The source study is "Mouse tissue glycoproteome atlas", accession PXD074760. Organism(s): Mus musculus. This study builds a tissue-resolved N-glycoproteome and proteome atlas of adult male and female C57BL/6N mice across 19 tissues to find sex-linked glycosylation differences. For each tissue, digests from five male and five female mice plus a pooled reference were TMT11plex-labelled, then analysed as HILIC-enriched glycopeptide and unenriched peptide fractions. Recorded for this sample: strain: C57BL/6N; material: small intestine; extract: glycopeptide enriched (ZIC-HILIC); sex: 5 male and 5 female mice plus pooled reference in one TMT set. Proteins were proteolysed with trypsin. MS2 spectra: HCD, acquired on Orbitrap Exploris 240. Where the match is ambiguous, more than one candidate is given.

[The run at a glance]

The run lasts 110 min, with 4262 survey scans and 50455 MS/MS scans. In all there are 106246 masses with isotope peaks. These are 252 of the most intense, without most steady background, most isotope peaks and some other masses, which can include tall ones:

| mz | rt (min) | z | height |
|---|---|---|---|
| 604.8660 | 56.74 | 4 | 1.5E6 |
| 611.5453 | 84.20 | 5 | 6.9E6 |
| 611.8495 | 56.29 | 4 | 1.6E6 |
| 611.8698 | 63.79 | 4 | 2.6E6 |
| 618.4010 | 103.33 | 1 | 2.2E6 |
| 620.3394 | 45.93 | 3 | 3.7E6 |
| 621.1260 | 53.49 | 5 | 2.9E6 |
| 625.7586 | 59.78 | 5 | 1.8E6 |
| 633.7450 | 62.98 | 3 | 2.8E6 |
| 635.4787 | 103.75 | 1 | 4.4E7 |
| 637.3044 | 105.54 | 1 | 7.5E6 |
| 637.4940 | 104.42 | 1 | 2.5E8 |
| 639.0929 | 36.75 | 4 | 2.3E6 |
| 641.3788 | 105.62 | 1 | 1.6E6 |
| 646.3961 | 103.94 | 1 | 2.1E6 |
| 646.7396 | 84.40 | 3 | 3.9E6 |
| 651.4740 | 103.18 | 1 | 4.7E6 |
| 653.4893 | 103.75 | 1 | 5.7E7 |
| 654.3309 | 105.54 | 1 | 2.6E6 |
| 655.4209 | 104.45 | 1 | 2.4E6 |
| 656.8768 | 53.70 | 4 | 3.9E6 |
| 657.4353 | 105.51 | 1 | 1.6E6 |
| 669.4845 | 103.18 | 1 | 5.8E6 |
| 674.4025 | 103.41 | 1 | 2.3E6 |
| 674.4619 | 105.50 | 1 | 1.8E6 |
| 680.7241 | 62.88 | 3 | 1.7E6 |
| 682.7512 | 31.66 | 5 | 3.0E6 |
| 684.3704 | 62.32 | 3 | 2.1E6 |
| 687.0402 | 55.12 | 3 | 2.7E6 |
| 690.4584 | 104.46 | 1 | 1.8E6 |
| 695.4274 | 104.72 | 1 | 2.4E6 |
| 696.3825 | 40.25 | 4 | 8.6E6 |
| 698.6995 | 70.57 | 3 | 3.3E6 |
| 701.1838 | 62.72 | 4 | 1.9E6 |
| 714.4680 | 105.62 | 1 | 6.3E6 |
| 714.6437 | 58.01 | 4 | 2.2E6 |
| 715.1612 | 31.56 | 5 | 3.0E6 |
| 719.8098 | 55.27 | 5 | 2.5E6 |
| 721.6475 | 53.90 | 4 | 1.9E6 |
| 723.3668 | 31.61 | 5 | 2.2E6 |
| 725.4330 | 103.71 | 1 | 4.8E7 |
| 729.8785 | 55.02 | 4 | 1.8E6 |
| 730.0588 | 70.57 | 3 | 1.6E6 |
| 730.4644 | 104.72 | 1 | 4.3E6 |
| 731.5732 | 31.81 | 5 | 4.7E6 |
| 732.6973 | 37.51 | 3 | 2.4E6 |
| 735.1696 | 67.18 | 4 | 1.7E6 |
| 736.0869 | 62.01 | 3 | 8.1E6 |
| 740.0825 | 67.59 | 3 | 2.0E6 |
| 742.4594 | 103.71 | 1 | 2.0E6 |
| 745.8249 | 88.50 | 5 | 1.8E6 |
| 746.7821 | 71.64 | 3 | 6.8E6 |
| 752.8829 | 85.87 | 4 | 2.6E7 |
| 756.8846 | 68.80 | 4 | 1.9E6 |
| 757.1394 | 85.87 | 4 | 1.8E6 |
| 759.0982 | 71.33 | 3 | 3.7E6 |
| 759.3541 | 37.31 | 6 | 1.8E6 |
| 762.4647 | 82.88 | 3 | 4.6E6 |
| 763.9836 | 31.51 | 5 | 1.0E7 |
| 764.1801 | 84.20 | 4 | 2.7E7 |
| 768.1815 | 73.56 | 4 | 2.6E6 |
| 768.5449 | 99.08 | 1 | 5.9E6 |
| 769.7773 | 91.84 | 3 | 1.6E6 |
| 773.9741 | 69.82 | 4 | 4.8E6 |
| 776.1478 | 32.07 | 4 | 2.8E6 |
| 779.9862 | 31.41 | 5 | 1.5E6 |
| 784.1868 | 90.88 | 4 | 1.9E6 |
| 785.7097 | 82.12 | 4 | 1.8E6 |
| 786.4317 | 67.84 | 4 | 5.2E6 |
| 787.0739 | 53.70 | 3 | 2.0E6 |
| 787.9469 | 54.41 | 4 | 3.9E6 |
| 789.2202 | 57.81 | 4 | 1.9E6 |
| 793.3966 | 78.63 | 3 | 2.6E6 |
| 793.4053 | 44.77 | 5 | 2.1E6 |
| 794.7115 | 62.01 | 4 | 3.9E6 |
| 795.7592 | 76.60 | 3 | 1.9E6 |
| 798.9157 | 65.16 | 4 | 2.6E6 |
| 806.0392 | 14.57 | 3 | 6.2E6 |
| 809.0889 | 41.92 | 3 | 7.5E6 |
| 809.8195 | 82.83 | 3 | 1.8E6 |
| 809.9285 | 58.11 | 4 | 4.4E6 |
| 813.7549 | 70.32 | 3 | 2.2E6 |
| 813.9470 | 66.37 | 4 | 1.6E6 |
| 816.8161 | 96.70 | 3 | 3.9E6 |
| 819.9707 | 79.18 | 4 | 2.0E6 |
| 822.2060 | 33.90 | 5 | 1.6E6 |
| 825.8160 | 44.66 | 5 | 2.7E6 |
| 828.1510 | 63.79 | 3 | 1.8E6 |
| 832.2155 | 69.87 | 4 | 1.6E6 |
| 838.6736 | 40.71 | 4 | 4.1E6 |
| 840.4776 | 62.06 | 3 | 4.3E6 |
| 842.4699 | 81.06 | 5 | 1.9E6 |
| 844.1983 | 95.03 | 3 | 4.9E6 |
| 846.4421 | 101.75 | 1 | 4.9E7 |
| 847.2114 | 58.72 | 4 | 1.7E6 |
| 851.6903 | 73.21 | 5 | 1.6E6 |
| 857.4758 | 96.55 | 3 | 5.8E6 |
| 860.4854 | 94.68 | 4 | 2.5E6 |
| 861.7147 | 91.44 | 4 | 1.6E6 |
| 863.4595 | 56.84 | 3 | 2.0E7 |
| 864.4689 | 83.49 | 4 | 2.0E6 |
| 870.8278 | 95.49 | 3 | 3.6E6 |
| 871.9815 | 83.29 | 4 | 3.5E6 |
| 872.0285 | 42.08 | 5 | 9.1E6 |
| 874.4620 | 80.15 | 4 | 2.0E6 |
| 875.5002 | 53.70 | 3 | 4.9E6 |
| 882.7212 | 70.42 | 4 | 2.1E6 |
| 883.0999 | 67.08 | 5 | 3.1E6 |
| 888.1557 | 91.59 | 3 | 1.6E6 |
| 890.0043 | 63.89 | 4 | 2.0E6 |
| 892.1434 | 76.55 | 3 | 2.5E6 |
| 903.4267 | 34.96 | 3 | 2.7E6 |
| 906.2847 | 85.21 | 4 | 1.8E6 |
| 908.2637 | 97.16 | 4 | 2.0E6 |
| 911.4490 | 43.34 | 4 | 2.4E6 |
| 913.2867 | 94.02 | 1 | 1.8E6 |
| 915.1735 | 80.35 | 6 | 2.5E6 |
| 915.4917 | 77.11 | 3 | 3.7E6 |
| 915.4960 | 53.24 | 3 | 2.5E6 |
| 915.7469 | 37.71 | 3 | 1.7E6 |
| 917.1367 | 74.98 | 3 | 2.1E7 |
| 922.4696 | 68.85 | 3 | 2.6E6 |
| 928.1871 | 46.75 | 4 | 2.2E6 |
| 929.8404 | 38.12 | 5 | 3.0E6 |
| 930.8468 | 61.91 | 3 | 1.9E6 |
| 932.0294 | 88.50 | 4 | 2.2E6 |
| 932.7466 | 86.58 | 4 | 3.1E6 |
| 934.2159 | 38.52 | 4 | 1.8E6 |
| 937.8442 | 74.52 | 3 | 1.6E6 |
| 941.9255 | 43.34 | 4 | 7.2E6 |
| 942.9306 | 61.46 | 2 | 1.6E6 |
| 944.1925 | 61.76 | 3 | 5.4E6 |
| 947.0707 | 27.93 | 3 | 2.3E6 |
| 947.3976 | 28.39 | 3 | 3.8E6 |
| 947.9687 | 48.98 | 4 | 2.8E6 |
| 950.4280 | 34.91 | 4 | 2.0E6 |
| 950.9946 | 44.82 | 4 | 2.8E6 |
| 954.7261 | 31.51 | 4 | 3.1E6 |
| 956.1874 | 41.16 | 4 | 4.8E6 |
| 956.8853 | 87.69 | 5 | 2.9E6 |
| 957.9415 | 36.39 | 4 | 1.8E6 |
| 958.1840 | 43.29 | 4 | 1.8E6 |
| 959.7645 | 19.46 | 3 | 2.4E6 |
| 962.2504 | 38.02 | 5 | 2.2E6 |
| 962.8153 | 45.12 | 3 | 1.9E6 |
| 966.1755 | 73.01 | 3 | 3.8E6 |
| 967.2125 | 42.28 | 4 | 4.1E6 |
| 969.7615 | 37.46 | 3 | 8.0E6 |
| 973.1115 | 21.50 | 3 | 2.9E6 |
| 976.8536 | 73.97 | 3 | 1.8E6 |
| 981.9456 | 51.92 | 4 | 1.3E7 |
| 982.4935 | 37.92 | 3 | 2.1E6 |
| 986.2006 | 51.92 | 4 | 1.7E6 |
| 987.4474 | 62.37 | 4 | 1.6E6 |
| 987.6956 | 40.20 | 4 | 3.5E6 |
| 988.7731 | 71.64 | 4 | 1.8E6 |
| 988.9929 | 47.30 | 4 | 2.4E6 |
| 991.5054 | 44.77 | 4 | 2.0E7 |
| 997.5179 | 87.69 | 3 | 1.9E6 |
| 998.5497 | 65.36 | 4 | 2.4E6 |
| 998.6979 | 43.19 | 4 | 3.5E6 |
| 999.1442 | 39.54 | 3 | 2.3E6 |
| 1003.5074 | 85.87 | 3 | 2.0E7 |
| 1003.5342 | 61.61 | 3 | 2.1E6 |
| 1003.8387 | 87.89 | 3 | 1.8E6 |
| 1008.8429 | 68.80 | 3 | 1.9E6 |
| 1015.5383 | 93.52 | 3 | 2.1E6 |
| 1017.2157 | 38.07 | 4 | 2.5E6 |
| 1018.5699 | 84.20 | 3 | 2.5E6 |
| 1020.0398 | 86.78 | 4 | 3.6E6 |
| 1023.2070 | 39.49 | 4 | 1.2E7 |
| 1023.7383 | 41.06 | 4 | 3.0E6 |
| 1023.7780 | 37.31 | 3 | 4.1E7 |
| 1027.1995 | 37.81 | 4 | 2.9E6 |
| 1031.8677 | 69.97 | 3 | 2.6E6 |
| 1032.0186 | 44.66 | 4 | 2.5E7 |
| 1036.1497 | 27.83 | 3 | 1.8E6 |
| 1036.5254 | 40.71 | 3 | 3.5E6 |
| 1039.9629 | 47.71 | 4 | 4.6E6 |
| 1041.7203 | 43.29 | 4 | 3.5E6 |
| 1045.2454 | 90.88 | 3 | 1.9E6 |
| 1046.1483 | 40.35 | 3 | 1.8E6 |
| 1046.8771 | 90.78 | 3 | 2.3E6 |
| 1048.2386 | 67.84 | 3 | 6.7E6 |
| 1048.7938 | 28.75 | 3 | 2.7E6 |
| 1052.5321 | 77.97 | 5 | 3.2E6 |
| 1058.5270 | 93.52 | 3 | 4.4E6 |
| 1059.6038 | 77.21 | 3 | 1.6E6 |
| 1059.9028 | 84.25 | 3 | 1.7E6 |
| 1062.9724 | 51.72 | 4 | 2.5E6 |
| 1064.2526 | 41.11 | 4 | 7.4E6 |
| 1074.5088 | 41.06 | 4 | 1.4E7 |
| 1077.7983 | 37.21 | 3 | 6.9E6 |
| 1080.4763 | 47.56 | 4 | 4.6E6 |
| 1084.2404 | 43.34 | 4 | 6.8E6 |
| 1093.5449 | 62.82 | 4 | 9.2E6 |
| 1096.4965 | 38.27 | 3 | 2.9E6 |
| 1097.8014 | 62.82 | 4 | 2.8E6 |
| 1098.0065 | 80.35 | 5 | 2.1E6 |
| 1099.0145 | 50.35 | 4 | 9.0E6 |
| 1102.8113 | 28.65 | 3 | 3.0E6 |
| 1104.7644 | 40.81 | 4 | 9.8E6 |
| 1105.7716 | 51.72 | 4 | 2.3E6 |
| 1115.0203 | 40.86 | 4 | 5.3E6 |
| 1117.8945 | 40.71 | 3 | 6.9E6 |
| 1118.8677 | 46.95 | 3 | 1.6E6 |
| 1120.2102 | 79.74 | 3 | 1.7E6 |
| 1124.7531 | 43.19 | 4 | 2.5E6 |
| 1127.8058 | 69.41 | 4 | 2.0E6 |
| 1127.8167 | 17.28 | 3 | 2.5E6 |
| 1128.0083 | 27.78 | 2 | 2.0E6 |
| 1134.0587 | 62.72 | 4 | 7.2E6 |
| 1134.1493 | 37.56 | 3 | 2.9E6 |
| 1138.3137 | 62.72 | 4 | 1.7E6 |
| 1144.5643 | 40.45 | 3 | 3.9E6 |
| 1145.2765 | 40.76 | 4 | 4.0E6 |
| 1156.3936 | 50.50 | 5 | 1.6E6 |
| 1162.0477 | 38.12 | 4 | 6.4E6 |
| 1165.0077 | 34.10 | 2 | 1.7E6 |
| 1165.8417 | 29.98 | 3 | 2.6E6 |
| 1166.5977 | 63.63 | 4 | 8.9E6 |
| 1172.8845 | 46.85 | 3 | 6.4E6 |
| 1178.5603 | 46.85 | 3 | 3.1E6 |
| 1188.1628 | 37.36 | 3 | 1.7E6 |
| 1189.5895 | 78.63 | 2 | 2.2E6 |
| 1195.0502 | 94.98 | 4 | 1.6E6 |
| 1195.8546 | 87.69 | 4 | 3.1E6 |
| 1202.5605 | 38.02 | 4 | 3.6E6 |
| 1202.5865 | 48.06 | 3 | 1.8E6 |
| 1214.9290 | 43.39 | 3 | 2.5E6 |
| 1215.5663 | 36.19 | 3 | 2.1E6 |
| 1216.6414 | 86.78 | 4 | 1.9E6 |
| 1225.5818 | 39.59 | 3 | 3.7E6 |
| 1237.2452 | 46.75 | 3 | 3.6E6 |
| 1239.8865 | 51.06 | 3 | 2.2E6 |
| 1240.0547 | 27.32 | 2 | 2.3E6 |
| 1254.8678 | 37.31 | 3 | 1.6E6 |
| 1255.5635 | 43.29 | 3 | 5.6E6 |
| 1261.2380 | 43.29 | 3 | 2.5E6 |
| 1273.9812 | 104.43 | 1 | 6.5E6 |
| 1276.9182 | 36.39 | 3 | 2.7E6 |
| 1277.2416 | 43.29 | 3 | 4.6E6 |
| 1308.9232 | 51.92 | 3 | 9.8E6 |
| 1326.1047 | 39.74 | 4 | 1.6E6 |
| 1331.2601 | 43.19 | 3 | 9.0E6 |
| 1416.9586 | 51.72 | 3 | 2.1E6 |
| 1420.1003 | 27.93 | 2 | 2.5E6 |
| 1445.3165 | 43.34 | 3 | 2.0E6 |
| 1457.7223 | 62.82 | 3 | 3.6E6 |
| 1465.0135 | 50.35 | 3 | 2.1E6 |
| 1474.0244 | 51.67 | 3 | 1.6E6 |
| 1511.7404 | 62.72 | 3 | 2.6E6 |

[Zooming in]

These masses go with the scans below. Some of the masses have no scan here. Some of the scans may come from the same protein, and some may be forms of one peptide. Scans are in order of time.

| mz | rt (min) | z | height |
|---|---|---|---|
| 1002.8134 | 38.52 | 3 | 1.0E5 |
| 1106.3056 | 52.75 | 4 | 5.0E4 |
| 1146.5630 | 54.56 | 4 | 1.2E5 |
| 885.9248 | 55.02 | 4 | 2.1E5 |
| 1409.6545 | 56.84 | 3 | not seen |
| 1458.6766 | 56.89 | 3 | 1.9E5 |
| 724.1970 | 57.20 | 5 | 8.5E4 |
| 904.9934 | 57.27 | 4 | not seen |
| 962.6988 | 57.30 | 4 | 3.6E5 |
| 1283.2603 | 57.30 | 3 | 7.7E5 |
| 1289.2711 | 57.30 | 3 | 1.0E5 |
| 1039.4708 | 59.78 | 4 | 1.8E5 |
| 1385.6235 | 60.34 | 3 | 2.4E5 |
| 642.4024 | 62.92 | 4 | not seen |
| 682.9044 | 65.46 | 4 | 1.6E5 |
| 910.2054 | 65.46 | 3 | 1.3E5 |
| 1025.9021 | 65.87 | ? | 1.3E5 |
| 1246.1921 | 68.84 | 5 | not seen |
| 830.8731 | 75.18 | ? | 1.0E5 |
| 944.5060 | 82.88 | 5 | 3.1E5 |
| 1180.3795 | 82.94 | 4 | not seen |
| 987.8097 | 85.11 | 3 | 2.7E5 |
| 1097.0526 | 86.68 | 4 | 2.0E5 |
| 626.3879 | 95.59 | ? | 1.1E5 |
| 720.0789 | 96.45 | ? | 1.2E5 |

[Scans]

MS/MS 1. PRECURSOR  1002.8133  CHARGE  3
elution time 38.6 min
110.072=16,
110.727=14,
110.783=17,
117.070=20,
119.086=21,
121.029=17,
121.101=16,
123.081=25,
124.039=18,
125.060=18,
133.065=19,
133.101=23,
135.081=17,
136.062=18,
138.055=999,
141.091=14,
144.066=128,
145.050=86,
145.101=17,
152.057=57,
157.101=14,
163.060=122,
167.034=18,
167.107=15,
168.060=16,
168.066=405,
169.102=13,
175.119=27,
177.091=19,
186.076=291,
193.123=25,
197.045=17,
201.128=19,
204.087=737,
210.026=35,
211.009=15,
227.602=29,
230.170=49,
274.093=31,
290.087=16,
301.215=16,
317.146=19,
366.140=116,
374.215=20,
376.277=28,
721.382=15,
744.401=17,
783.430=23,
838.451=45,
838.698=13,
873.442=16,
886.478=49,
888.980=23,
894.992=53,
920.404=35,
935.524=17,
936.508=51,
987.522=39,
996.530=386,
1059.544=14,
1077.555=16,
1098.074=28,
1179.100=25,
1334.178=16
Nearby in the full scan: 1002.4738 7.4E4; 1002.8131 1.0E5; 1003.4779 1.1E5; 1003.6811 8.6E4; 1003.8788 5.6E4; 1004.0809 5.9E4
Proposed peptide: (+229.16)-ALNTTSVELQEAQR with an N-glycan of about 1216 Da, composition not settled, taking the precursor as the M+1 isotope peak
Confidence: 90%
Next best: none found
Source protein: Prominin-2 (Prom2, Q3UUY6)
Peaks accounted for: 138.055 is HexNAc fragment | 144.066 is HexNAc fragment | 168.066 is HexNAc-2H2O | 175.119 is y1 | 186.076 is HexNAc-H2O | 204.087 is HexNAc | 230.170 is intact tag | 317.146 is NTT internal | 366.140 is HexHexNAc | 374.215 is y3 | 744.401 is y6 | 873.442 is y7 | 894.992 is Y0(2+) | 996.530 is Y1(2+) | 1059.544 is y9 | 1098.074 is Y2(2+) | 1179.100 is Y3(2+)

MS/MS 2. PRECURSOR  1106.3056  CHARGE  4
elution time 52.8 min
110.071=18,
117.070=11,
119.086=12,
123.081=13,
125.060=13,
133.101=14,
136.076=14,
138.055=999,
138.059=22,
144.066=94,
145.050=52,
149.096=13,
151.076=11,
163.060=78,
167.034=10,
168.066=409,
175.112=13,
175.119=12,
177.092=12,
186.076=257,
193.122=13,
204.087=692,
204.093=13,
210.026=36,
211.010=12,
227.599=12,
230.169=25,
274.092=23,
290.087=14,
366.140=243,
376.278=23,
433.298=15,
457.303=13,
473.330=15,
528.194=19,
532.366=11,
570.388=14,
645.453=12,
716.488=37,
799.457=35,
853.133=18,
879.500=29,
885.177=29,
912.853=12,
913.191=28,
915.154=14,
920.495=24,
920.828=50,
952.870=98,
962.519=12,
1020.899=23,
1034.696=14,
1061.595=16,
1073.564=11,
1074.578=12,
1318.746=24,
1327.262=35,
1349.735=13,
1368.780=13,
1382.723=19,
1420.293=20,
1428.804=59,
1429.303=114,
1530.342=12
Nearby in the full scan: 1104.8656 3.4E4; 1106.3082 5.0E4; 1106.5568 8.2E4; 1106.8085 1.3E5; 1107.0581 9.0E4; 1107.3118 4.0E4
Proposed peptide: (+229.16)-NLINDYVSNQTQGMIK(+229.16)K(+229.16) carrying about 1769 Da of N-glycan of unsettled composition
Confidence: 90%
Next best: none found
Source protein: Serine (or cysteine) peptidase inhibitor, clade A, member 3K (Serpina3k, A0A0R4J0I1)
Peaks accounted for: 136.076 is imm. Y | 138.055 is HexNAc fragment | 144.066 is HexNAc fragment | 168.066 is HexNAc-2H2O | 186.076 is HexNAc-H2O | 204.087 is HexNAc | 366.140 is HexHexNAc | 376.278 is y1 | 457.303 is b2 | 528.194 is Hex2HexNAc | 570.388 is b3 | 799.457 is b5 | 885.177 is Y0(3+) | 952.870 is Y1(3+) | 962.519 is b6 | 1034.696 is y5 | 1061.595 is b7 | 1074.578 is Y3(3+) | 1327.262 is Y0(2+) | 1428.804 is Y1(2+) | 1429.303 is Y1(2+)+i | 1530.342 is Y2(2+)

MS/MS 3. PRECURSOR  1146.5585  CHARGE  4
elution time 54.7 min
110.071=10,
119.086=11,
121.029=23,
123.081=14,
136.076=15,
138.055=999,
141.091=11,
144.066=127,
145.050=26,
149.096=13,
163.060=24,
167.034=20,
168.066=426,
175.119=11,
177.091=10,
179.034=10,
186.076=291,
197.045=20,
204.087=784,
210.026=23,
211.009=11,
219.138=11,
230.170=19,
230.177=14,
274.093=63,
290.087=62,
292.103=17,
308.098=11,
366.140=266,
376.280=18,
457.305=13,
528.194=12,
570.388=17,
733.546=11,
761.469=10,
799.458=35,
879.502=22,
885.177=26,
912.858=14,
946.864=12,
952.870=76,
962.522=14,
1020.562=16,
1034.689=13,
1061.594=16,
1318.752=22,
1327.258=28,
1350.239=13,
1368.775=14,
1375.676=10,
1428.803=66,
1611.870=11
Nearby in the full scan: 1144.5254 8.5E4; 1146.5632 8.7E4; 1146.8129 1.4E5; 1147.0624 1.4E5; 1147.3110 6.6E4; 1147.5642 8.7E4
Proposed peptide: (+229.16)-NLINDYVSNQTQGMIK(+229.16)K(+229.16) plus an N-glycan near 1930 Da; its composition is open
Confidence: 90%
Next best: none found
Source protein: Serine (or cysteine) peptidase inhibitor, clade A, member 3K (Serpina3k, A0A0R4J0I1)
Peaks accounted for: 136.076 is imm. Y | 138.055 is HexNAc fragment | 144.066 is HexNAc fragment | 168.066 is HexNAc-2H2O | 186.076 is HexNAc-H2O | 204.087 is HexNAc | 290.087 is NeuGc-H2O | 308.098 is NeuGc | 366.140 is HexHexNAc | 376.280 is y1 | 457.305 is b2 | 528.194 is Hex2HexNAc | 570.388 is b3 | 733.546 is y2 | 799.458 is b5 | 885.177 is Y0(3+) | 952.870 is Y1(3+) | 962.522 is b6 | 1020.562 is Y2(3+) | 1034.689 is y5 | 1061.594 is b7 | 1327.258 is Y0(2+) | 1428.803 is Y1(2+)

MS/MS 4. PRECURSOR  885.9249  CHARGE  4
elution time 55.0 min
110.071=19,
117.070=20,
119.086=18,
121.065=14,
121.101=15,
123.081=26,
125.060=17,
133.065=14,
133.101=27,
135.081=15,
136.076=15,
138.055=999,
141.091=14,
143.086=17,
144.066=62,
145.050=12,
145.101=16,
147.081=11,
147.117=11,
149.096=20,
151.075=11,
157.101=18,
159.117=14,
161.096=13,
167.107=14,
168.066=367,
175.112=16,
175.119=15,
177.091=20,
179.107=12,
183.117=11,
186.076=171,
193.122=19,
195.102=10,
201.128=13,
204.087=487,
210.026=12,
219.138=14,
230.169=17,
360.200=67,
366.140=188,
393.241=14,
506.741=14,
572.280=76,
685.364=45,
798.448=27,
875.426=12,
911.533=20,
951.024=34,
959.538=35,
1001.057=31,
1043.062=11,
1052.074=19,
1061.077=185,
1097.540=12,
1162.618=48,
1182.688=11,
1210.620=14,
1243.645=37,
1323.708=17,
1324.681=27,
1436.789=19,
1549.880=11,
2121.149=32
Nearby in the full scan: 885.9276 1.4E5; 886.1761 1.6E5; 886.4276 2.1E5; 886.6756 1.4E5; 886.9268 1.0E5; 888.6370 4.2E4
Proposed peptide: (+229.16)-YTGNASALLILPDQGR plus an N-glycan near 1623 Da; its composition is open
Confidence: 90%
Next best: none found
Source protein: Serine (or cysteine) peptidase inhibitor, clade A, member 3K (Serpina3k, A0A0R4J0I1)
Peaks accounted for: 136.076 is imm. Y | 138.055 is HexNAc fragment | 144.066 is HexNAc fragment | 168.066 is HexNAc-2H2O | 175.119 is y1 | 186.076 is HexNAc-H2O | 204.087 is HexNAc | 230.169 is intact tag | 360.200 is y3 | 366.140 is HexHexNAc | 572.280 is y5 | 685.364 is y6 | 798.448 is y7 | 911.533 is y8 | 959.538 is Y0(2+) | 1061.077 is Y1(2+) | 1162.618 is Y2(2+) | 1182.688 is y11 | 1243.645 is Y3(2+) | 2121.149 is Y1

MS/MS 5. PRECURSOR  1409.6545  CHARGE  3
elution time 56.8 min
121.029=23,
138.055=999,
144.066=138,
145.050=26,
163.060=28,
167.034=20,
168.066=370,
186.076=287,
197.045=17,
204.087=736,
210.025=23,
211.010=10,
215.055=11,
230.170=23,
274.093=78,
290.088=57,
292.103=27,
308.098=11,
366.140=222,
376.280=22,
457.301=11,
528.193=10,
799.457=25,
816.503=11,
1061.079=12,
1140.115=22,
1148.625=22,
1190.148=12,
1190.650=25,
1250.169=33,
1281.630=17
Proposed peptide: unassigned

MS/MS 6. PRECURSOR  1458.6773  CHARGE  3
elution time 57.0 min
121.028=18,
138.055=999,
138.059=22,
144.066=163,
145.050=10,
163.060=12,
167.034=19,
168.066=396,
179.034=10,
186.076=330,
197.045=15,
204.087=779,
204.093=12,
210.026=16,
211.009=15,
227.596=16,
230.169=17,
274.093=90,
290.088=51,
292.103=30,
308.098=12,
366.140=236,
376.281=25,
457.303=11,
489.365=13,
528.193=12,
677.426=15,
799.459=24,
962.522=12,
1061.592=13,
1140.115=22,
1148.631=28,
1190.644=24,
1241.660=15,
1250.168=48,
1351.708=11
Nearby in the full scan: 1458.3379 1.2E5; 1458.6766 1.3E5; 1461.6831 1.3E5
Proposed peptide: (+229.16)-NLINDYVSNQTQGMIK(+229.16) carrying about 2077 Da of N-glycan of unsettled composition, taking the precursor as the M+1 isotope peak
Confidence: 90%
Next best: none found
Source protein: Serine (or cysteine) peptidase inhibitor, clade A, member 3K (Serpina3k, A0A0R4J0I1)
Peaks accounted for: 138.055 is HexNAc fragment | 144.066 is HexNAc fragment | 168.066 is HexNAc-2H2O | 186.076 is HexNAc-H2O | 204.087 is HexNAc | 366.140 is HexHexNAc | 376.281 is y1 | 457.303 is b2 | 489.365 is y2 | 528.193 is Hex2HexNAc | 677.426 is y4 | 799.459 is b5 | 962.522 is b6 | 1061.592 is b7 | 1148.631 is b8 | 1250.168 is Y1(2+) | 1351.708 is Y2(2+)

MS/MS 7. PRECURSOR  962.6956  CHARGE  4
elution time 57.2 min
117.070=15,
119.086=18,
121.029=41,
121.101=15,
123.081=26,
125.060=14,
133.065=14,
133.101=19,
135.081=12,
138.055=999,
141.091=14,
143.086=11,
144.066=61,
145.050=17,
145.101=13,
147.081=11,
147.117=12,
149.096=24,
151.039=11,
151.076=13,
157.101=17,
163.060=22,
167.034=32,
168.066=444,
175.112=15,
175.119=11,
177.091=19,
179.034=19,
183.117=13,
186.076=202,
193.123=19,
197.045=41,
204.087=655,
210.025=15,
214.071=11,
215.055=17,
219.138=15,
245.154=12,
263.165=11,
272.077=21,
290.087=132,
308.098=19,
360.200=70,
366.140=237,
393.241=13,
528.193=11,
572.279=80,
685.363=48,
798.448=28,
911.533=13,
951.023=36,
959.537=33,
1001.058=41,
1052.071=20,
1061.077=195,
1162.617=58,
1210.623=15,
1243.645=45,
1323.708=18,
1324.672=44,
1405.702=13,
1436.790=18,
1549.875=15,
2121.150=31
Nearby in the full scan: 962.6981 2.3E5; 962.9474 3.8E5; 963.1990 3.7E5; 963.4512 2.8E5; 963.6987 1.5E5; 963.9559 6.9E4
Proposed peptide: (+229.16)-YTGNASALLILPDQGR with an N-glycan of about 1930 Da, composition not settled
Confidence: 90%
Next best: none found
Source protein: Serine (or cysteine) peptidase inhibitor, clade A, member 3K (Serpina3k, A0A0R4J0I1)
Peaks accounted for: 138.055 is HexNAc fragment | 144.066 is HexNAc fragment | 168.066 is HexNAc-2H2O | 175.119 is y1 | 186.076 is HexNAc-H2O | 204.087 is HexNAc | 290.087 is NeuGc-H2O | 308.098 is NeuGc | 360.200 is y3 | 366.140 is HexHexNAc | 528.193 is Hex2HexNAc | 572.279 is y5 | 685.363 is y6 | 798.448 is y7 | 911.533 is y8 | 959.537 is Y0(2+) | 1061.077 is Y1(2+) | 1162.617 is Y2(2+) | 1243.645 is Y3(2+) | 1324.672 is Y4(2+) | 1405.702 is Y5(2+) | 2121.150 is Y1

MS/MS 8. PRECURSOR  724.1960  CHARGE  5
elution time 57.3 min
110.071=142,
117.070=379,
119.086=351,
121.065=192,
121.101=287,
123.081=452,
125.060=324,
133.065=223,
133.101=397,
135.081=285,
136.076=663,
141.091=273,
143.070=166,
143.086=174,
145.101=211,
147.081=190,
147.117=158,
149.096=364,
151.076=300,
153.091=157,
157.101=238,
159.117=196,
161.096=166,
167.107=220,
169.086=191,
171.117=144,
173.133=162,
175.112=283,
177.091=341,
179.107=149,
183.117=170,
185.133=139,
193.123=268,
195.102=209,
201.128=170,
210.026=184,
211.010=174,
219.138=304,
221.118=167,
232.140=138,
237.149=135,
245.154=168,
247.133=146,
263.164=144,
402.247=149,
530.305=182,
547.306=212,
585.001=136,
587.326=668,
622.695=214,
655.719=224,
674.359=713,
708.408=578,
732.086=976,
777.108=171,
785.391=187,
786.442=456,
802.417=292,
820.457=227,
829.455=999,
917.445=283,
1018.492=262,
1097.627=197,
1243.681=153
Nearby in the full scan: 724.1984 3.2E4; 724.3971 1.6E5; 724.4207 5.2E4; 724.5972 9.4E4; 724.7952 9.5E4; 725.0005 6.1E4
Proposed peptide: (+229.16)-C(+57.02)LREEIHK(+229.16)DLLVTGAYEITDQSGGAGGLR
Confidence: 99%
Next best: none found
Source protein: Transmembrane emp24 domain-containing protein 10 (Tmed10, Q9D1D4)
Peaks accounted for: 110.071 is imm. H | 136.076 is imm. Y | 237.149 is y5(2+) | 402.247 is y4 | 530.305 is y6 | 547.306 is b9(3+) | 585.001 is b10(3+) | 587.326 is y7 | 622.695 is b11(3+) | 655.719 is b12(3+) | 674.359 is y8 | 708.408 is b14(3+) | 732.086 is b15(3+) | 785.391 is y9-17 | 786.442 is b16(3+) | 802.417 is y9 | 820.457 is b9(2+) | 829.455 is b17(3+) | 917.445 is y10 | 1018.492 is y11 | 1097.627 is b15(2+) | 1243.681 is b17(2+)

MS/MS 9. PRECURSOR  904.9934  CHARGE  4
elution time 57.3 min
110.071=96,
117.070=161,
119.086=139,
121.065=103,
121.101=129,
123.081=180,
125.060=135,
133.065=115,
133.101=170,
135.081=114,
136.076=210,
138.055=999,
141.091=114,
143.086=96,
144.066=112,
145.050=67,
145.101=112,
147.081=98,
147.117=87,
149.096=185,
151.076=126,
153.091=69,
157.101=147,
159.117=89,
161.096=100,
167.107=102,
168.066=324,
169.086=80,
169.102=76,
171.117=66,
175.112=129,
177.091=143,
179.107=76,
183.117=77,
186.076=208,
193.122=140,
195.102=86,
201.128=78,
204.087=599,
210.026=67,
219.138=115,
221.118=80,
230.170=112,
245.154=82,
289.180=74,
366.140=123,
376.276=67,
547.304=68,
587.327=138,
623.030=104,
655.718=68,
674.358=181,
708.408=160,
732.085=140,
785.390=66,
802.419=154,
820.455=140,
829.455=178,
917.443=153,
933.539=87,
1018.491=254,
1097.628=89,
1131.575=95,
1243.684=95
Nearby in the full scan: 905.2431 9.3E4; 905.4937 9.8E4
The same neutral mass as scan 8, in a different charge state and at about the same time. Shared peaks include scan 8's b15(3+), b17(2+), b17(3+), y7, y8, y9, y10 and y11.
Proposed peptide: (+229.16)-C(+57.02)LREEIHK(+229.16)DLLVTGAYEITDQSGGAGGLR
Confidence: 90%
Next best: none found
Source protein: Transmembrane emp24 domain-containing protein 10 (Tmed10, Q9D1D4)
Peaks accounted for: 110.071 is imm. H | 136.076 is imm. Y | 230.170 is intact tag | 547.304 is b9(3+) | 587.327 is y7 | 655.718 is b12(3+) | 674.358 is y8 | 708.408 is b14(3+) | 732.085 is b15(3+) | 785.390 is y9-17 | 802.419 is y9 | 820.455 is b9(2+) | 829.455 is b17(3+) | 917.443 is y10 | 933.539 is b11(2+) | 1018.491 is y11 | 1097.628 is b15(2+) | 1131.575 is y12 | 1243.684 is b17(2+)

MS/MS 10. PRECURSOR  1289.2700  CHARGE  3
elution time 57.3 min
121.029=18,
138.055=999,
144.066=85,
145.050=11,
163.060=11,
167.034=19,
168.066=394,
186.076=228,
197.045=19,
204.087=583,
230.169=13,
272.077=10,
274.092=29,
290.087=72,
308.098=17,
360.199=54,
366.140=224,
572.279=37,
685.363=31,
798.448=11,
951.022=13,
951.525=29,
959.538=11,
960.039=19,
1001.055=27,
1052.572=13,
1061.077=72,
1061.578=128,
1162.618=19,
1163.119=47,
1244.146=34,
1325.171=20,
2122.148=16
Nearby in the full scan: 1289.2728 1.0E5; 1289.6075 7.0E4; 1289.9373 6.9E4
Proposed peptide: (+229.16)-YTGNASALLILPDQGR plus an N-glycan near 1947 Da; its composition is open, taking the precursor as the M+1 isotope peak
Confidence: 90%
Next best: none found
Source protein: Serine (or cysteine) peptidase inhibitor, clade A, member 3K (Serpina3k, A0A0R4J0I1)
Peaks accounted for: 138.055 is HexNAc fragment | 144.066 is HexNAc fragment | 168.066 is HexNAc-2H2O | 186.076 is HexNAc-H2O | 204.087 is HexNAc | 230.169 is intact tag | 360.199 is y3 | 366.140 is HexHexNAc | 572.279 is y5 | 685.363 is y6 | 798.448 is y7 | 959.538 is Y0(2+) | 960.039 is Y0(2+)+i | 1061.077 is Y1(2+) | 1061.578 is Y1(2+)+i | 1162.618 is Y2(2+) | 1163.119 is Y2(2+)+i

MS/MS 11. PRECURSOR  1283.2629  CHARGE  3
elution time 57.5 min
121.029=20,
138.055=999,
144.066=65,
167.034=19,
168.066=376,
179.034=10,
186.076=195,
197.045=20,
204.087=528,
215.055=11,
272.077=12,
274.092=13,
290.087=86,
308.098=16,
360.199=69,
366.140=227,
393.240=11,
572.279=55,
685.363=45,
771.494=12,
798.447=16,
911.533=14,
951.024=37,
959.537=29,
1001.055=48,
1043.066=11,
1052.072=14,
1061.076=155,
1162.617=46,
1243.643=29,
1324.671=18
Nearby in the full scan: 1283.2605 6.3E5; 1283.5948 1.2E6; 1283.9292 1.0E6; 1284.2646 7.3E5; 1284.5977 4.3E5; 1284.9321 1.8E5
Proposed peptide: (+229.16)-YTGNASALLILPDQGR carrying about 1930 Da of N-glycan of unsettled composition
Confidence: 90%
Next best: none found
Source protein: Serine (or cysteine) peptidase inhibitor, clade A, member 3K (Serpina3k, A0A0R4J0I1)
Peaks accounted for: 138.055 is HexNAc fragment | 144.066 is HexNAc fragment | 168.066 is HexNAc-2H2O | 186.076 is HexNAc-H2O | 204.087 is HexNAc | 290.087 is NeuGc-H2O | 308.098 is NeuGc | 360.199 is y3 | 366.140 is HexHexNAc | 572.279 is y5 | 685.363 is y6 | 798.447 is y7 | 911.533 is y8 | 959.537 is Y0(2+) | 1061.076 is Y1(2+) | 1162.617 is Y2(2+) | 1243.643 is Y3(2+) | 1324.671 is Y4(2+)

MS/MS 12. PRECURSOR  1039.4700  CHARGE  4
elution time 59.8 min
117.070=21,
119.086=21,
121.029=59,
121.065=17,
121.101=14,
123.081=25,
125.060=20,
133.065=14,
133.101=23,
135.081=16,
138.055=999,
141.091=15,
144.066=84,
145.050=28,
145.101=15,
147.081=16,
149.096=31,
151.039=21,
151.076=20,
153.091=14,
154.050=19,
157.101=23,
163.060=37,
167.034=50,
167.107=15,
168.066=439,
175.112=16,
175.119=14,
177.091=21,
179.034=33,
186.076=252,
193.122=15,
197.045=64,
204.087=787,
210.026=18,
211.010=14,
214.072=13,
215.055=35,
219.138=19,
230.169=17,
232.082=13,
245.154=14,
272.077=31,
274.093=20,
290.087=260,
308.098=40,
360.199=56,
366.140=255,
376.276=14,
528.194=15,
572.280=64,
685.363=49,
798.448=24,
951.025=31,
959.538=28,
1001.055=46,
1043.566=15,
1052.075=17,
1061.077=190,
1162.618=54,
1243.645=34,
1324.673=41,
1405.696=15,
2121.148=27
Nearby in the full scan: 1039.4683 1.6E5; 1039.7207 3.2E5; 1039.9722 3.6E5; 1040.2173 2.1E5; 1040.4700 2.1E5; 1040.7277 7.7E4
Proposed peptide: (+229.16)-YTGNASALLILPDQGR carrying about 2237 Da of N-glycan of unsettled composition
Confidence: 90%
Next best: none found
Source protein: Serine (or cysteine) peptidase inhibitor, clade A, member 3K (Serpina3k, A0A0R4J0I1)
Peaks accounted for: 138.055 is HexNAc fragment | 144.066 is HexNAc fragment | 168.066 is HexNAc-2H2O | 175.119 is y1 | 186.076 is HexNAc-H2O | 204.087 is HexNAc | 230.169 is intact tag | 290.087 is NeuGc-H2O | 308.098 is NeuGc | 360.199 is y3 | 366.140 is HexHexNAc | 528.194 is Hex2HexNAc | 572.280 is y5 | 685.363 is y6 | 798.448 is y7 | 959.538 is Y0(2+) | 1061.077 is Y1(2+) | 1162.618 is Y2(2+) | 1243.645 is Y3(2+) | 1324.673 is Y4(2+) | 1405.696 is Y5(2+) | 2121.148 is Y1

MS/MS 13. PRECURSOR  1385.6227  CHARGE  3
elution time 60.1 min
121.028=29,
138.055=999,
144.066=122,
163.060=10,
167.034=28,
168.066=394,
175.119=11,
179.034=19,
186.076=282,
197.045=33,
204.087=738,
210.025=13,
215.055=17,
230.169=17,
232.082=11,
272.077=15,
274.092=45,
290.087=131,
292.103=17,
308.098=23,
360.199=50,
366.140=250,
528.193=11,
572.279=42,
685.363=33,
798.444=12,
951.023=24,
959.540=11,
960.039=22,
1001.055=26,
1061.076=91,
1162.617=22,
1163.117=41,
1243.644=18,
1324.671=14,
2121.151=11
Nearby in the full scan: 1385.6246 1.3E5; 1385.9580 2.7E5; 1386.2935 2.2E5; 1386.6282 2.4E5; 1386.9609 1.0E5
Proposed peptide: (+229.16)-YTGNASALLILPDQGR, glycosylated (about 2237 Da of glycan, composition uncertain)
Confidence: 90%
Next best: none found
Source protein: Serine (or cysteine) peptidase inhibitor, clade A, member 3K (Serpina3k, A0A0R4J0I1)
Peaks accounted for: 138.055 is HexNAc fragment | 144.066 is HexNAc fragment | 168.066 is HexNAc-2H2O | 175.119 is y1 | 186.076 is HexNAc-H2O | 204.087 is HexNAc | 230.169 is intact tag | 290.087 is NeuGc-H2O | 308.098 is NeuGc | 360.199 is y3 | 366.140 is HexHexNAc | 528.193 is Hex2HexNAc | 572.279 is y5 | 685.363 is y6 | 798.444 is y7 | 959.540 is Y0(2+) | 960.039 is Y0(2+)+i | 1061.076 is Y1(2+) | 1162.617 is Y2(2+) | 1163.117 is Y2(2+)+i | 1243.644 is Y3(2+) | 1324.671 is Y4(2+) | 2121.151 is Y1

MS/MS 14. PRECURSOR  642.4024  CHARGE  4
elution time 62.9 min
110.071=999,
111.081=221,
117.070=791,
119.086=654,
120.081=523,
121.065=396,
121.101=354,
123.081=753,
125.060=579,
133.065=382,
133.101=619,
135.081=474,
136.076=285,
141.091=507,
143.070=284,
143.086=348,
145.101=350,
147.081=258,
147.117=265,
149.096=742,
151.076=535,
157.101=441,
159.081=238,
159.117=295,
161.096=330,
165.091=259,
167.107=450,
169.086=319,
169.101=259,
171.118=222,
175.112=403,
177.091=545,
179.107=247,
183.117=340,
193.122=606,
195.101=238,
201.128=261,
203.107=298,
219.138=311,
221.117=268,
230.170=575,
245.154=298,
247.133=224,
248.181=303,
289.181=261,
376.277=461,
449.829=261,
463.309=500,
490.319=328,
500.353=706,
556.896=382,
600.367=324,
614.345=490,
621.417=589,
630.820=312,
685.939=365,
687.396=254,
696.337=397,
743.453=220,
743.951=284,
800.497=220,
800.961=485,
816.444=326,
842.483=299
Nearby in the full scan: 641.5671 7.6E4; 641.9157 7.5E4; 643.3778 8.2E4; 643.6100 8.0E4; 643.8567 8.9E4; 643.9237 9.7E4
Proposed peptide: (+229.16)-TLVLLMGK(+229.16)EGVHGGLINK(+229.16)
Confidence: 60%
Next best: none found
Source protein: Profilin-1 (Pfn1, P62962), if the peptide is right
Peaks accounted for: 110.071 is imm. H | 230.170 is intact tag | 376.277 is y1 | 490.319 is y2 | 800.497 is b11(2+)

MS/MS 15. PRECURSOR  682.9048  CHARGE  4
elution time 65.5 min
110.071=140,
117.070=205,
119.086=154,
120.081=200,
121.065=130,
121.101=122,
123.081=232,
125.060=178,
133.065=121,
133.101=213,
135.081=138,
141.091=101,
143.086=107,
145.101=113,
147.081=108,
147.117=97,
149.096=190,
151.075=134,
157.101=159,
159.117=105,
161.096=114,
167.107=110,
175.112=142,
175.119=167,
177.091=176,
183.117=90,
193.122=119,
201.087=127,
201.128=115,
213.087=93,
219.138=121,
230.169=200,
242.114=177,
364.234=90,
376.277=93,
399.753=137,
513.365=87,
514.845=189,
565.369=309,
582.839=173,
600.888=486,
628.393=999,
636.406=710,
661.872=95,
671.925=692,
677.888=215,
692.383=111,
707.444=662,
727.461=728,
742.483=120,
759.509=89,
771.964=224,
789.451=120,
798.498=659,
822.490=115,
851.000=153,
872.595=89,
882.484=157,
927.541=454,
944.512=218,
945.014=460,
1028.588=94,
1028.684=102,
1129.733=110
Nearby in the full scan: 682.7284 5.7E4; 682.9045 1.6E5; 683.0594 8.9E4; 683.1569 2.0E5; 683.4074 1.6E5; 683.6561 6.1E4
Proposed peptide: (+229.16)-AVLDVAETGTEAAAATGVIGGIRK(+229.16)
Confidence: 99%
Next best: none found
Source protein: Serine (or cysteine) peptidase inhibitor, clade A, member 3K (Serpina3k, A0A0R4J0I1)
Peaks accounted for: 201.087 is AE internal | 230.169 is intact tag | 376.277 is y1 | 513.365 is b3 | 514.845 is y8(2+) | 565.369 is y9(2+) | 600.888 is y10(2+) | 628.393 is b4 | 636.406 is y11(2+) | 671.925 is y12(2+) | 707.444 is y13(2+) | 727.461 is b5 | 742.483 is y5-17 | 759.509 is y5 | 771.964 is y14(2+) | 798.498 is b6 | 822.490 is y15(2+) | 851.000 is y16(2+) | 872.595 is y6 | 927.541 is b7 | 1028.588 is b8 | 1028.684 is y8 | 1129.733 is y9

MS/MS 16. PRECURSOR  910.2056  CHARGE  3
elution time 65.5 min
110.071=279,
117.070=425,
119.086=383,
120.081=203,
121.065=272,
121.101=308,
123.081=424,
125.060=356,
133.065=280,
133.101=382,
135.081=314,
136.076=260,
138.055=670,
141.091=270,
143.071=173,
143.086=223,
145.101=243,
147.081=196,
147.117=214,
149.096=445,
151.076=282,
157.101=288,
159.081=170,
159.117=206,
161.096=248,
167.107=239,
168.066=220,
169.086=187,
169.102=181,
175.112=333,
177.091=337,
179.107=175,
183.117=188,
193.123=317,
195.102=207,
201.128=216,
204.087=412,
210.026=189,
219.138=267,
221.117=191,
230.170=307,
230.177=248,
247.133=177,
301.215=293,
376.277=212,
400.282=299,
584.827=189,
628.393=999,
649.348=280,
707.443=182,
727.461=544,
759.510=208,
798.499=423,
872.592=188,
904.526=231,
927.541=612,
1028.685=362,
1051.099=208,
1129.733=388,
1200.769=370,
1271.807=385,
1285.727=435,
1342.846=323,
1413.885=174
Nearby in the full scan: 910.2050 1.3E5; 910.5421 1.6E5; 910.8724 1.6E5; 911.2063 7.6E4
The same neutral mass as scan 15, at another charge and at about the same time. The peaks in common include scan 15's b6, b7, y1, y5, y6, y8, y9 and y13(2+).
Proposed peptide: (+229.16)-AVLDVAETGTEAAAATGVIGGIRK(+229.16)
Confidence: 99%
Next best: none found
Source protein: Serine (or cysteine) peptidase inhibitor, clade A, member 3K (Serpina3k, A0A0R4J0I1)
Peaks accounted for: 230.170 is intact tag | 376.277 is y1 | 400.282 is b2 | 628.393 is b4 | 707.443 is y13(2+) | 727.461 is b5 | 759.510 is y5 | 798.499 is b6 | 872.592 is y6 | 904.526 is parent-17(3+) | 927.541 is b7 | 1028.685 is y8 | 1051.099 is y20(2+) | 1129.733 is y9 | 1200.769 is y10 | 1271.807 is y11 | 1342.846 is y12 | 1413.885 is y13

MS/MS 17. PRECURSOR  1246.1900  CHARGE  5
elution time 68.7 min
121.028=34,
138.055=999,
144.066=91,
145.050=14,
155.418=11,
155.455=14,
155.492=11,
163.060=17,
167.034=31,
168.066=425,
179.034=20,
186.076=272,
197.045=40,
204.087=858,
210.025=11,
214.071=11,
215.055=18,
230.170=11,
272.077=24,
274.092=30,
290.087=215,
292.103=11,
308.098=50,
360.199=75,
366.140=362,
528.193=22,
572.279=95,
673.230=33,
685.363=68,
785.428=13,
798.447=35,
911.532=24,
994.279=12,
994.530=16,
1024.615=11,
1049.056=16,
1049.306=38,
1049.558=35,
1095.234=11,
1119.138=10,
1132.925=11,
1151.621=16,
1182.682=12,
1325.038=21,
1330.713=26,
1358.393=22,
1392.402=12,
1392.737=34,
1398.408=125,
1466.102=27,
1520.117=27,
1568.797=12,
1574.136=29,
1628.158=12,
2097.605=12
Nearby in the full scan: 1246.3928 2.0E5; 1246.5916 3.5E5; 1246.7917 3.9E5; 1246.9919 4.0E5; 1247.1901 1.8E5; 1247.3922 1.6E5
Proposed peptide: (+229.16)-HFRDEELSC(+57.02)SVLELK(+229.16)YTGNASALLILPDQGR carrying about 2237 Da of N-glycan of unsettled composition
Confidence: 90%
Next best: none found
Source protein: Serine (or cysteine) peptidase inhibitor, clade A, member 3K (Serpina3k, A0A0R4J0I1)
Peaks accounted for: 138.055 is HexNAc fragment | 144.066 is HexNAc fragment | 168.066 is HexNAc-2H2O | 186.076 is HexNAc-H2O | 204.087 is HexNAc | 230.170 is intact tag | 290.087 is NeuGc-H2O | 308.098 is NeuGc | 360.199 is y3 | 366.140 is HexHexNAc | 528.193 is Hex2HexNAc | 572.279 is y5 | 685.363 is y6 | 785.428 is b4 | 798.447 is y7 | 911.532 is y8 | 1024.615 is y9 | 1049.056 is Y1(4+) | 1049.306 is Y1(4+)+i | 1049.558 is Y1(4+)+2i | 1151.621 is b15(2+) | 1182.682 is y11 | 1330.713 is Y0(3+) | 1398.408 is Y1(3+) | 1466.102 is Y2(3+) | 1520.117 is Y3(3+) | 1574.136 is Y4(3+) | 1628.158 is Y5(3+)

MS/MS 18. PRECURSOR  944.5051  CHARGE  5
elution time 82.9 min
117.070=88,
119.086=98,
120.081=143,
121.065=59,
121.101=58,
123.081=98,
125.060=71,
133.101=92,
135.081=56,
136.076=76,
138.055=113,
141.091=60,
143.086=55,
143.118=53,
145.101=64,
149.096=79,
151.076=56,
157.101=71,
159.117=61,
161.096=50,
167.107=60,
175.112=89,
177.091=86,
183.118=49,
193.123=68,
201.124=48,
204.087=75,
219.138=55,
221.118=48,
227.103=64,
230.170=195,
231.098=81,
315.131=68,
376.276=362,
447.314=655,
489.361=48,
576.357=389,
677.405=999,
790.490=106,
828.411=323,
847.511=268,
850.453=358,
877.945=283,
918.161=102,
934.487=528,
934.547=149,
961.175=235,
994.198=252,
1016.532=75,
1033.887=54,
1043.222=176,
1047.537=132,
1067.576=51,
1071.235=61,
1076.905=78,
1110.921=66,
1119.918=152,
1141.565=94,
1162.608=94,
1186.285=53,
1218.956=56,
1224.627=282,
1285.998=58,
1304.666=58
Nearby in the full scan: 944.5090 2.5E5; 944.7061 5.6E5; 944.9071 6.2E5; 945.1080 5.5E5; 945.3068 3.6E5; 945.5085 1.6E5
Proposed peptide: (+229.16)-FSIASDYRLEEDVLPEMGIK(+229.16)EVFTEQADLSGITEAK(+229.16)
Confidence: 99%
Next best: none found
Source protein: Serine (or cysteine) peptidase inhibitor, clade A, member 3K (Serpina3k, A0A0R4J0I1)
Peaks accounted for: 120.081 is imm. F | 136.076 is imm. Y | 201.124 is SI internal | 227.103 is PE internal | 230.170 is intact tag | 231.098 is TE internal | 315.131 is QAD internal | 376.276 is y1 | 447.314 is y2 | 576.357 is y3 | 677.405 is y4 | 790.490 is y5 | 828.411 is b12(2+) | 847.511 is y6 | 850.453 is b6 | 877.945 is b13(2+) | 918.161 is b20(3+) | 934.487 is b14(2+) | 934.547 is y7 | 961.175 is b21(3+) | 994.198 is b22(3+) | 1043.222 is b23(3+) | 1047.537 is b16(2+) | 1076.905 is b24(3+) | 1119.918 is b25(3+) | 1141.565 is b18(2+) | 1162.608 is b26(3+) | 1186.285 is b27(3+) | 1224.627 is b28(3+)

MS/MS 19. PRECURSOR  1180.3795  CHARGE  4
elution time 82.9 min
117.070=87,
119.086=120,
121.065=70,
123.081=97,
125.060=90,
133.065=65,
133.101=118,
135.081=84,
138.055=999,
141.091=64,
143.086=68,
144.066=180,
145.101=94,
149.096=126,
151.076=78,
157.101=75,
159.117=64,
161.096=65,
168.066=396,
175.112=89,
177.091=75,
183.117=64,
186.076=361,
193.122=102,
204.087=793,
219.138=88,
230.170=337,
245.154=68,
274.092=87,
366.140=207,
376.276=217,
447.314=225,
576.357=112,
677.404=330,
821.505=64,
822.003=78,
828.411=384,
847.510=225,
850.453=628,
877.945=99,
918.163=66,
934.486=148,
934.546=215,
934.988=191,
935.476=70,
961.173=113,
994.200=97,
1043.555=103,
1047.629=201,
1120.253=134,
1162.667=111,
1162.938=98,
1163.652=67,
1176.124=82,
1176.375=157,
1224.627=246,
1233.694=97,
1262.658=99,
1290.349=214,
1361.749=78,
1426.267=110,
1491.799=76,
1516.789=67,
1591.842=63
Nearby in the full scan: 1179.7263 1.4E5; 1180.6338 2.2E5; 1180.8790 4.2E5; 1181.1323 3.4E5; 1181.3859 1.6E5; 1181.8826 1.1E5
The same neutral mass as scan 18, in a different charge state and at about the same time. Shared peaks include scan 18's b22(3+), b28(3+), y1, y2, y3, y4, y6 and y7.
Proposed peptide: (+229.16)-FSIASDYRLEEDVLPEMGIK(+229.16)EVFTEQADLSGITEAK(+229.16)
Confidence: 99%
Next best: none found
Source protein: Serine (or cysteine) peptidase inhibitor, clade A, member 3K (Serpina3k, A0A0R4J0I1)
Peaks accounted for: 230.170 is intact tag | 376.276 is y1 | 447.314 is y2 | 576.357 is y3 | 677.404 is y4 | 828.411 is b12(2+) | 847.510 is y6 | 850.453 is b6 | 877.945 is b13(2+) | 918.163 is b20(3+) | 934.486 is b14(2+) | 934.546 is y7 | 934.988 is b14(2+)+i | 961.173 is b21(3+) | 994.200 is b22(3+) | 1047.629 is y8 | 1176.124 is parent-17(4+) | 1176.375 is parent-17(4+)+i | 1224.627 is b28(3+) | 1233.694 is y10 | 1290.349 is y30(3+) | 1361.749 is y11 | 1426.267 is y22(2+) | 1591.842 is y13

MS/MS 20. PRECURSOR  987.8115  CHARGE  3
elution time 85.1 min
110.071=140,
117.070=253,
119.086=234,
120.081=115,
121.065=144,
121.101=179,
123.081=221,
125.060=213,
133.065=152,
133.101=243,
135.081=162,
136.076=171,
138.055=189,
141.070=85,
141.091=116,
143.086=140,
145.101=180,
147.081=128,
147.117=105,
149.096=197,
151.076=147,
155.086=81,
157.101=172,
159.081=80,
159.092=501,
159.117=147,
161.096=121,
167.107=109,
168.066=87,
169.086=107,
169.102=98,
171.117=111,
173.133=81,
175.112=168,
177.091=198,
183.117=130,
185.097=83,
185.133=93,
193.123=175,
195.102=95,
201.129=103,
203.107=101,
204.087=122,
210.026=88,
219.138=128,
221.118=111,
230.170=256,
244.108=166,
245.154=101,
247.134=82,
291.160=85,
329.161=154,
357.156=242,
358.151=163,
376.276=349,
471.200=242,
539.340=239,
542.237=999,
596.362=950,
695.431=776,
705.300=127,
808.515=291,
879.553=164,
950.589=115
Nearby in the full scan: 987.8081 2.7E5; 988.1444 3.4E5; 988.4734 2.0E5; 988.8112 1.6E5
Proposed peptide: (+42.01)-AGWNAYIDSLMADGTC(+57.02)QDAAIVGYK(+229.16)
Confidence: 90%
Next best: none found
Source protein: Profilin-1 (Pfn1, P62962)
Peaks accounted for: 136.076 is imm. Y | 159.092 is imm. W | 230.170 is intact tag | 244.108 is GW internal | 329.161 is a3 | 357.156 is b3 | 358.151 is GWN internal | 376.276 is y1 | 471.200 is b4 | 539.340 is y2 | 542.237 is b5 | 596.362 is y3 | 695.431 is y4 | 705.300 is b6 | 808.515 is y5 | 879.553 is y6 | 950.589 is y7

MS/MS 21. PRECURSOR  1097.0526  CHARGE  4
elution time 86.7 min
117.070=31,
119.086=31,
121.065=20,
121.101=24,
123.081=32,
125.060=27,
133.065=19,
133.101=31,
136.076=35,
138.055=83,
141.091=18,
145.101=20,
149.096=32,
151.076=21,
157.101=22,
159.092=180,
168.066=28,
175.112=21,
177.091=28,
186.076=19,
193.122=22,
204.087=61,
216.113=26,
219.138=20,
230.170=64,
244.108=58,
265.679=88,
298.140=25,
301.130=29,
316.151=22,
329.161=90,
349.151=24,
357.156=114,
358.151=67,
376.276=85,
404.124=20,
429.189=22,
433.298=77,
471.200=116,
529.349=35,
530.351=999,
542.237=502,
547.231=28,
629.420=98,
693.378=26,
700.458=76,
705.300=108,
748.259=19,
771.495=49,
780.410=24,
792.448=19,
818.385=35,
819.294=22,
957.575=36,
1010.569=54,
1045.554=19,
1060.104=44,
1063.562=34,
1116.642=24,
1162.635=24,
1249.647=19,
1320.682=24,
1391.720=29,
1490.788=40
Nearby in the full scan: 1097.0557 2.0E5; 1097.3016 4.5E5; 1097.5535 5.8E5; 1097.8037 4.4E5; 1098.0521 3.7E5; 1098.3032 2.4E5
Against scan 20, this peptide measures about 1423.77 Da heavier. The peaks in common include scan 20's b3, b4, b5, b6 and y1.
Proposed peptide: (+42.01)-AGWNAYIDSLMADGTC(+57.02)QDAAIVGYK(+229.16)DSPSVWAAVPGK(+229.16)
Confidence: 90%
Next best: none found
Source protein: Profilin-1 (Pfn1, P62962)
Peaks accounted for: 136.076 is imm. Y | 159.092 is imm. W | 216.113 is GW-28 internal | 230.170 is intact tag | 244.108 is GW internal | 265.679 is y3(2+) | 298.140 is IDS-18 internal | 301.130 is WN internal | 316.151 is IDS internal | 329.161 is a3 | 349.151 is NAY internal | 357.156 is b3 | 358.151 is GWN internal | 376.276 is y1 | 404.124 is C(+57.02)QD internal | 429.189 is GWNA internal | 433.298 is y2 | 471.200 is b4 | 530.351 is y3 | 542.237 is b5 | 629.420 is y4 | 693.378 is GYK(+229.16)D internal | 700.458 is y5 | 705.300 is b6 | 771.495 is y6 | 818.385 is b7 | 957.575 is y7 | 1010.569 is y15(2+) | 1060.104 is y16(2+) | 1116.642 is y17(2+)

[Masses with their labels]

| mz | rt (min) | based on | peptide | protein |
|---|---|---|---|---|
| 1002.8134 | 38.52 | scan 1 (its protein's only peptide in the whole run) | (+229.16)-ALNTTSVELQEAQR plus an N-glycan near 1216 Da; its composition is open, taking the precursor as the M+1 isotope peak | Prom2 (rests on one peptide) |
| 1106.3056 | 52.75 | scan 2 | (+229.16)-NLINDYVSNQTQGMIK(+229.16)K(+229.16) carrying about 1769 Da of N-glycan of unsettled composition | Serpina3k |
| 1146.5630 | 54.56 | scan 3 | (+229.16)-NLINDYVSNQTQGMIK(+229.16)K(+229.16) carrying about 1930 Da of N-glycan of unsettled composition | Serpina3k |
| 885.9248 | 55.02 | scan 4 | (+229.16)-YTGNASALLILPDQGR with an N-glycan of about 1623 Da, composition not settled | Serpina3k |
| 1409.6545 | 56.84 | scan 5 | unassigned | - |
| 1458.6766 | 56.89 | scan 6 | (+229.16)-NLINDYVSNQTQGMIK(+229.16), glycosylated (about 2077 Da of glycan, composition uncertain), taking the precursor as the M+1 isotope peak | Serpina3k |
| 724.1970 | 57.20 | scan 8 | (+229.16)-C(+57.02)LREEIHK(+229.16)DLLVTGAYEITDQSGGAGGLR | Tmed10 |
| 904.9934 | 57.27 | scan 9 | (+229.16)-C(+57.02)LREEIHK(+229.16)DLLVTGAYEITDQSGGAGGLR | Tmed10 |
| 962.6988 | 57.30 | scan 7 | (+229.16)-YTGNASALLILPDQGR plus an N-glycan near 1930 Da; its composition is open | Serpina3k |
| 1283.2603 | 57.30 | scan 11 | (+229.16)-YTGNASALLILPDQGR, glycosylated (about 1930 Da of glycan, composition uncertain) | Serpina3k |
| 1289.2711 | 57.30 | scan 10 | (+229.16)-YTGNASALLILPDQGR, glycosylated (about 1947 Da of glycan, composition uncertain), taking the precursor as the M+1 isotope peak | Serpina3k |
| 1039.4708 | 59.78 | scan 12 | (+229.16)-YTGNASALLILPDQGR, glycosylated (about 2237 Da of glycan, composition uncertain) | Serpina3k |
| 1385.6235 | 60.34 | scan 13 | (+229.16)-YTGNASALLILPDQGR with an N-glycan of about 2237 Da, composition not settled | Serpina3k |
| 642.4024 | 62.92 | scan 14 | (+229.16)-TLVLLMGK(+229.16)EGVHGGLINK(+229.16) (uncertain) | Pfn1, if the peptide is right |
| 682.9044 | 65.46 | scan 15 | (+229.16)-AVLDVAETGTEAAAATGVIGGIRK(+229.16) | Serpina3k |
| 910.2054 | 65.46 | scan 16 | (+229.16)-AVLDVAETGTEAAAATGVIGGIRK(+229.16) | Serpina3k |
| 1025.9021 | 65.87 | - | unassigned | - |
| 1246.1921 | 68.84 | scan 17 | (+229.16)-HFRDEELSC(+57.02)SVLELK(+229.16)YTGNASALLILPDQGR with an N-glycan of about 2237 Da, composition not settled | Serpina3k |
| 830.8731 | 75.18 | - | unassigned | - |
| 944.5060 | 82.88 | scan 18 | (+229.16)-FSIASDYRLEEDVLPEMGIK(+229.16)EVFTEQADLSGITEAK(+229.16) | Serpina3k |
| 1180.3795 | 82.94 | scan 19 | (+229.16)-FSIASDYRLEEDVLPEMGIK(+229.16)EVFTEQADLSGITEAK(+229.16) | Serpina3k |
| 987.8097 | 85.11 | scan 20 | (+42.01)-AGWNAYIDSLMADGTC(+57.02)QDAAIVGYK(+229.16) | Pfn1 |
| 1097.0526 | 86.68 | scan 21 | (+42.01)-AGWNAYIDSLMADGTC(+57.02)QDAAIVGYK(+229.16)DSPSVWAAVPGK(+229.16) | Pfn1 |
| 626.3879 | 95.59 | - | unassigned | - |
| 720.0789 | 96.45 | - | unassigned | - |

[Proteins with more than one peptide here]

- Scans 2, 3, 4, 6, 7, 10, 11, 12, 13, 15, 16, 17, 18 and 19: 6 peptides of Serine (or cysteine) peptidase inhibitor, clade A, member 3K (Serpina3k, A0A0R4J0I1). These scans cover residues 177-193, 252-282, 315-350 and 361-384 of its 418 residues.
- Scans 20 and 21: 2 peptides of Profilin-1 (Pfn1, P62962). These scans cover residues 2-38 of its 140 residues. Scan 14 may belong here too.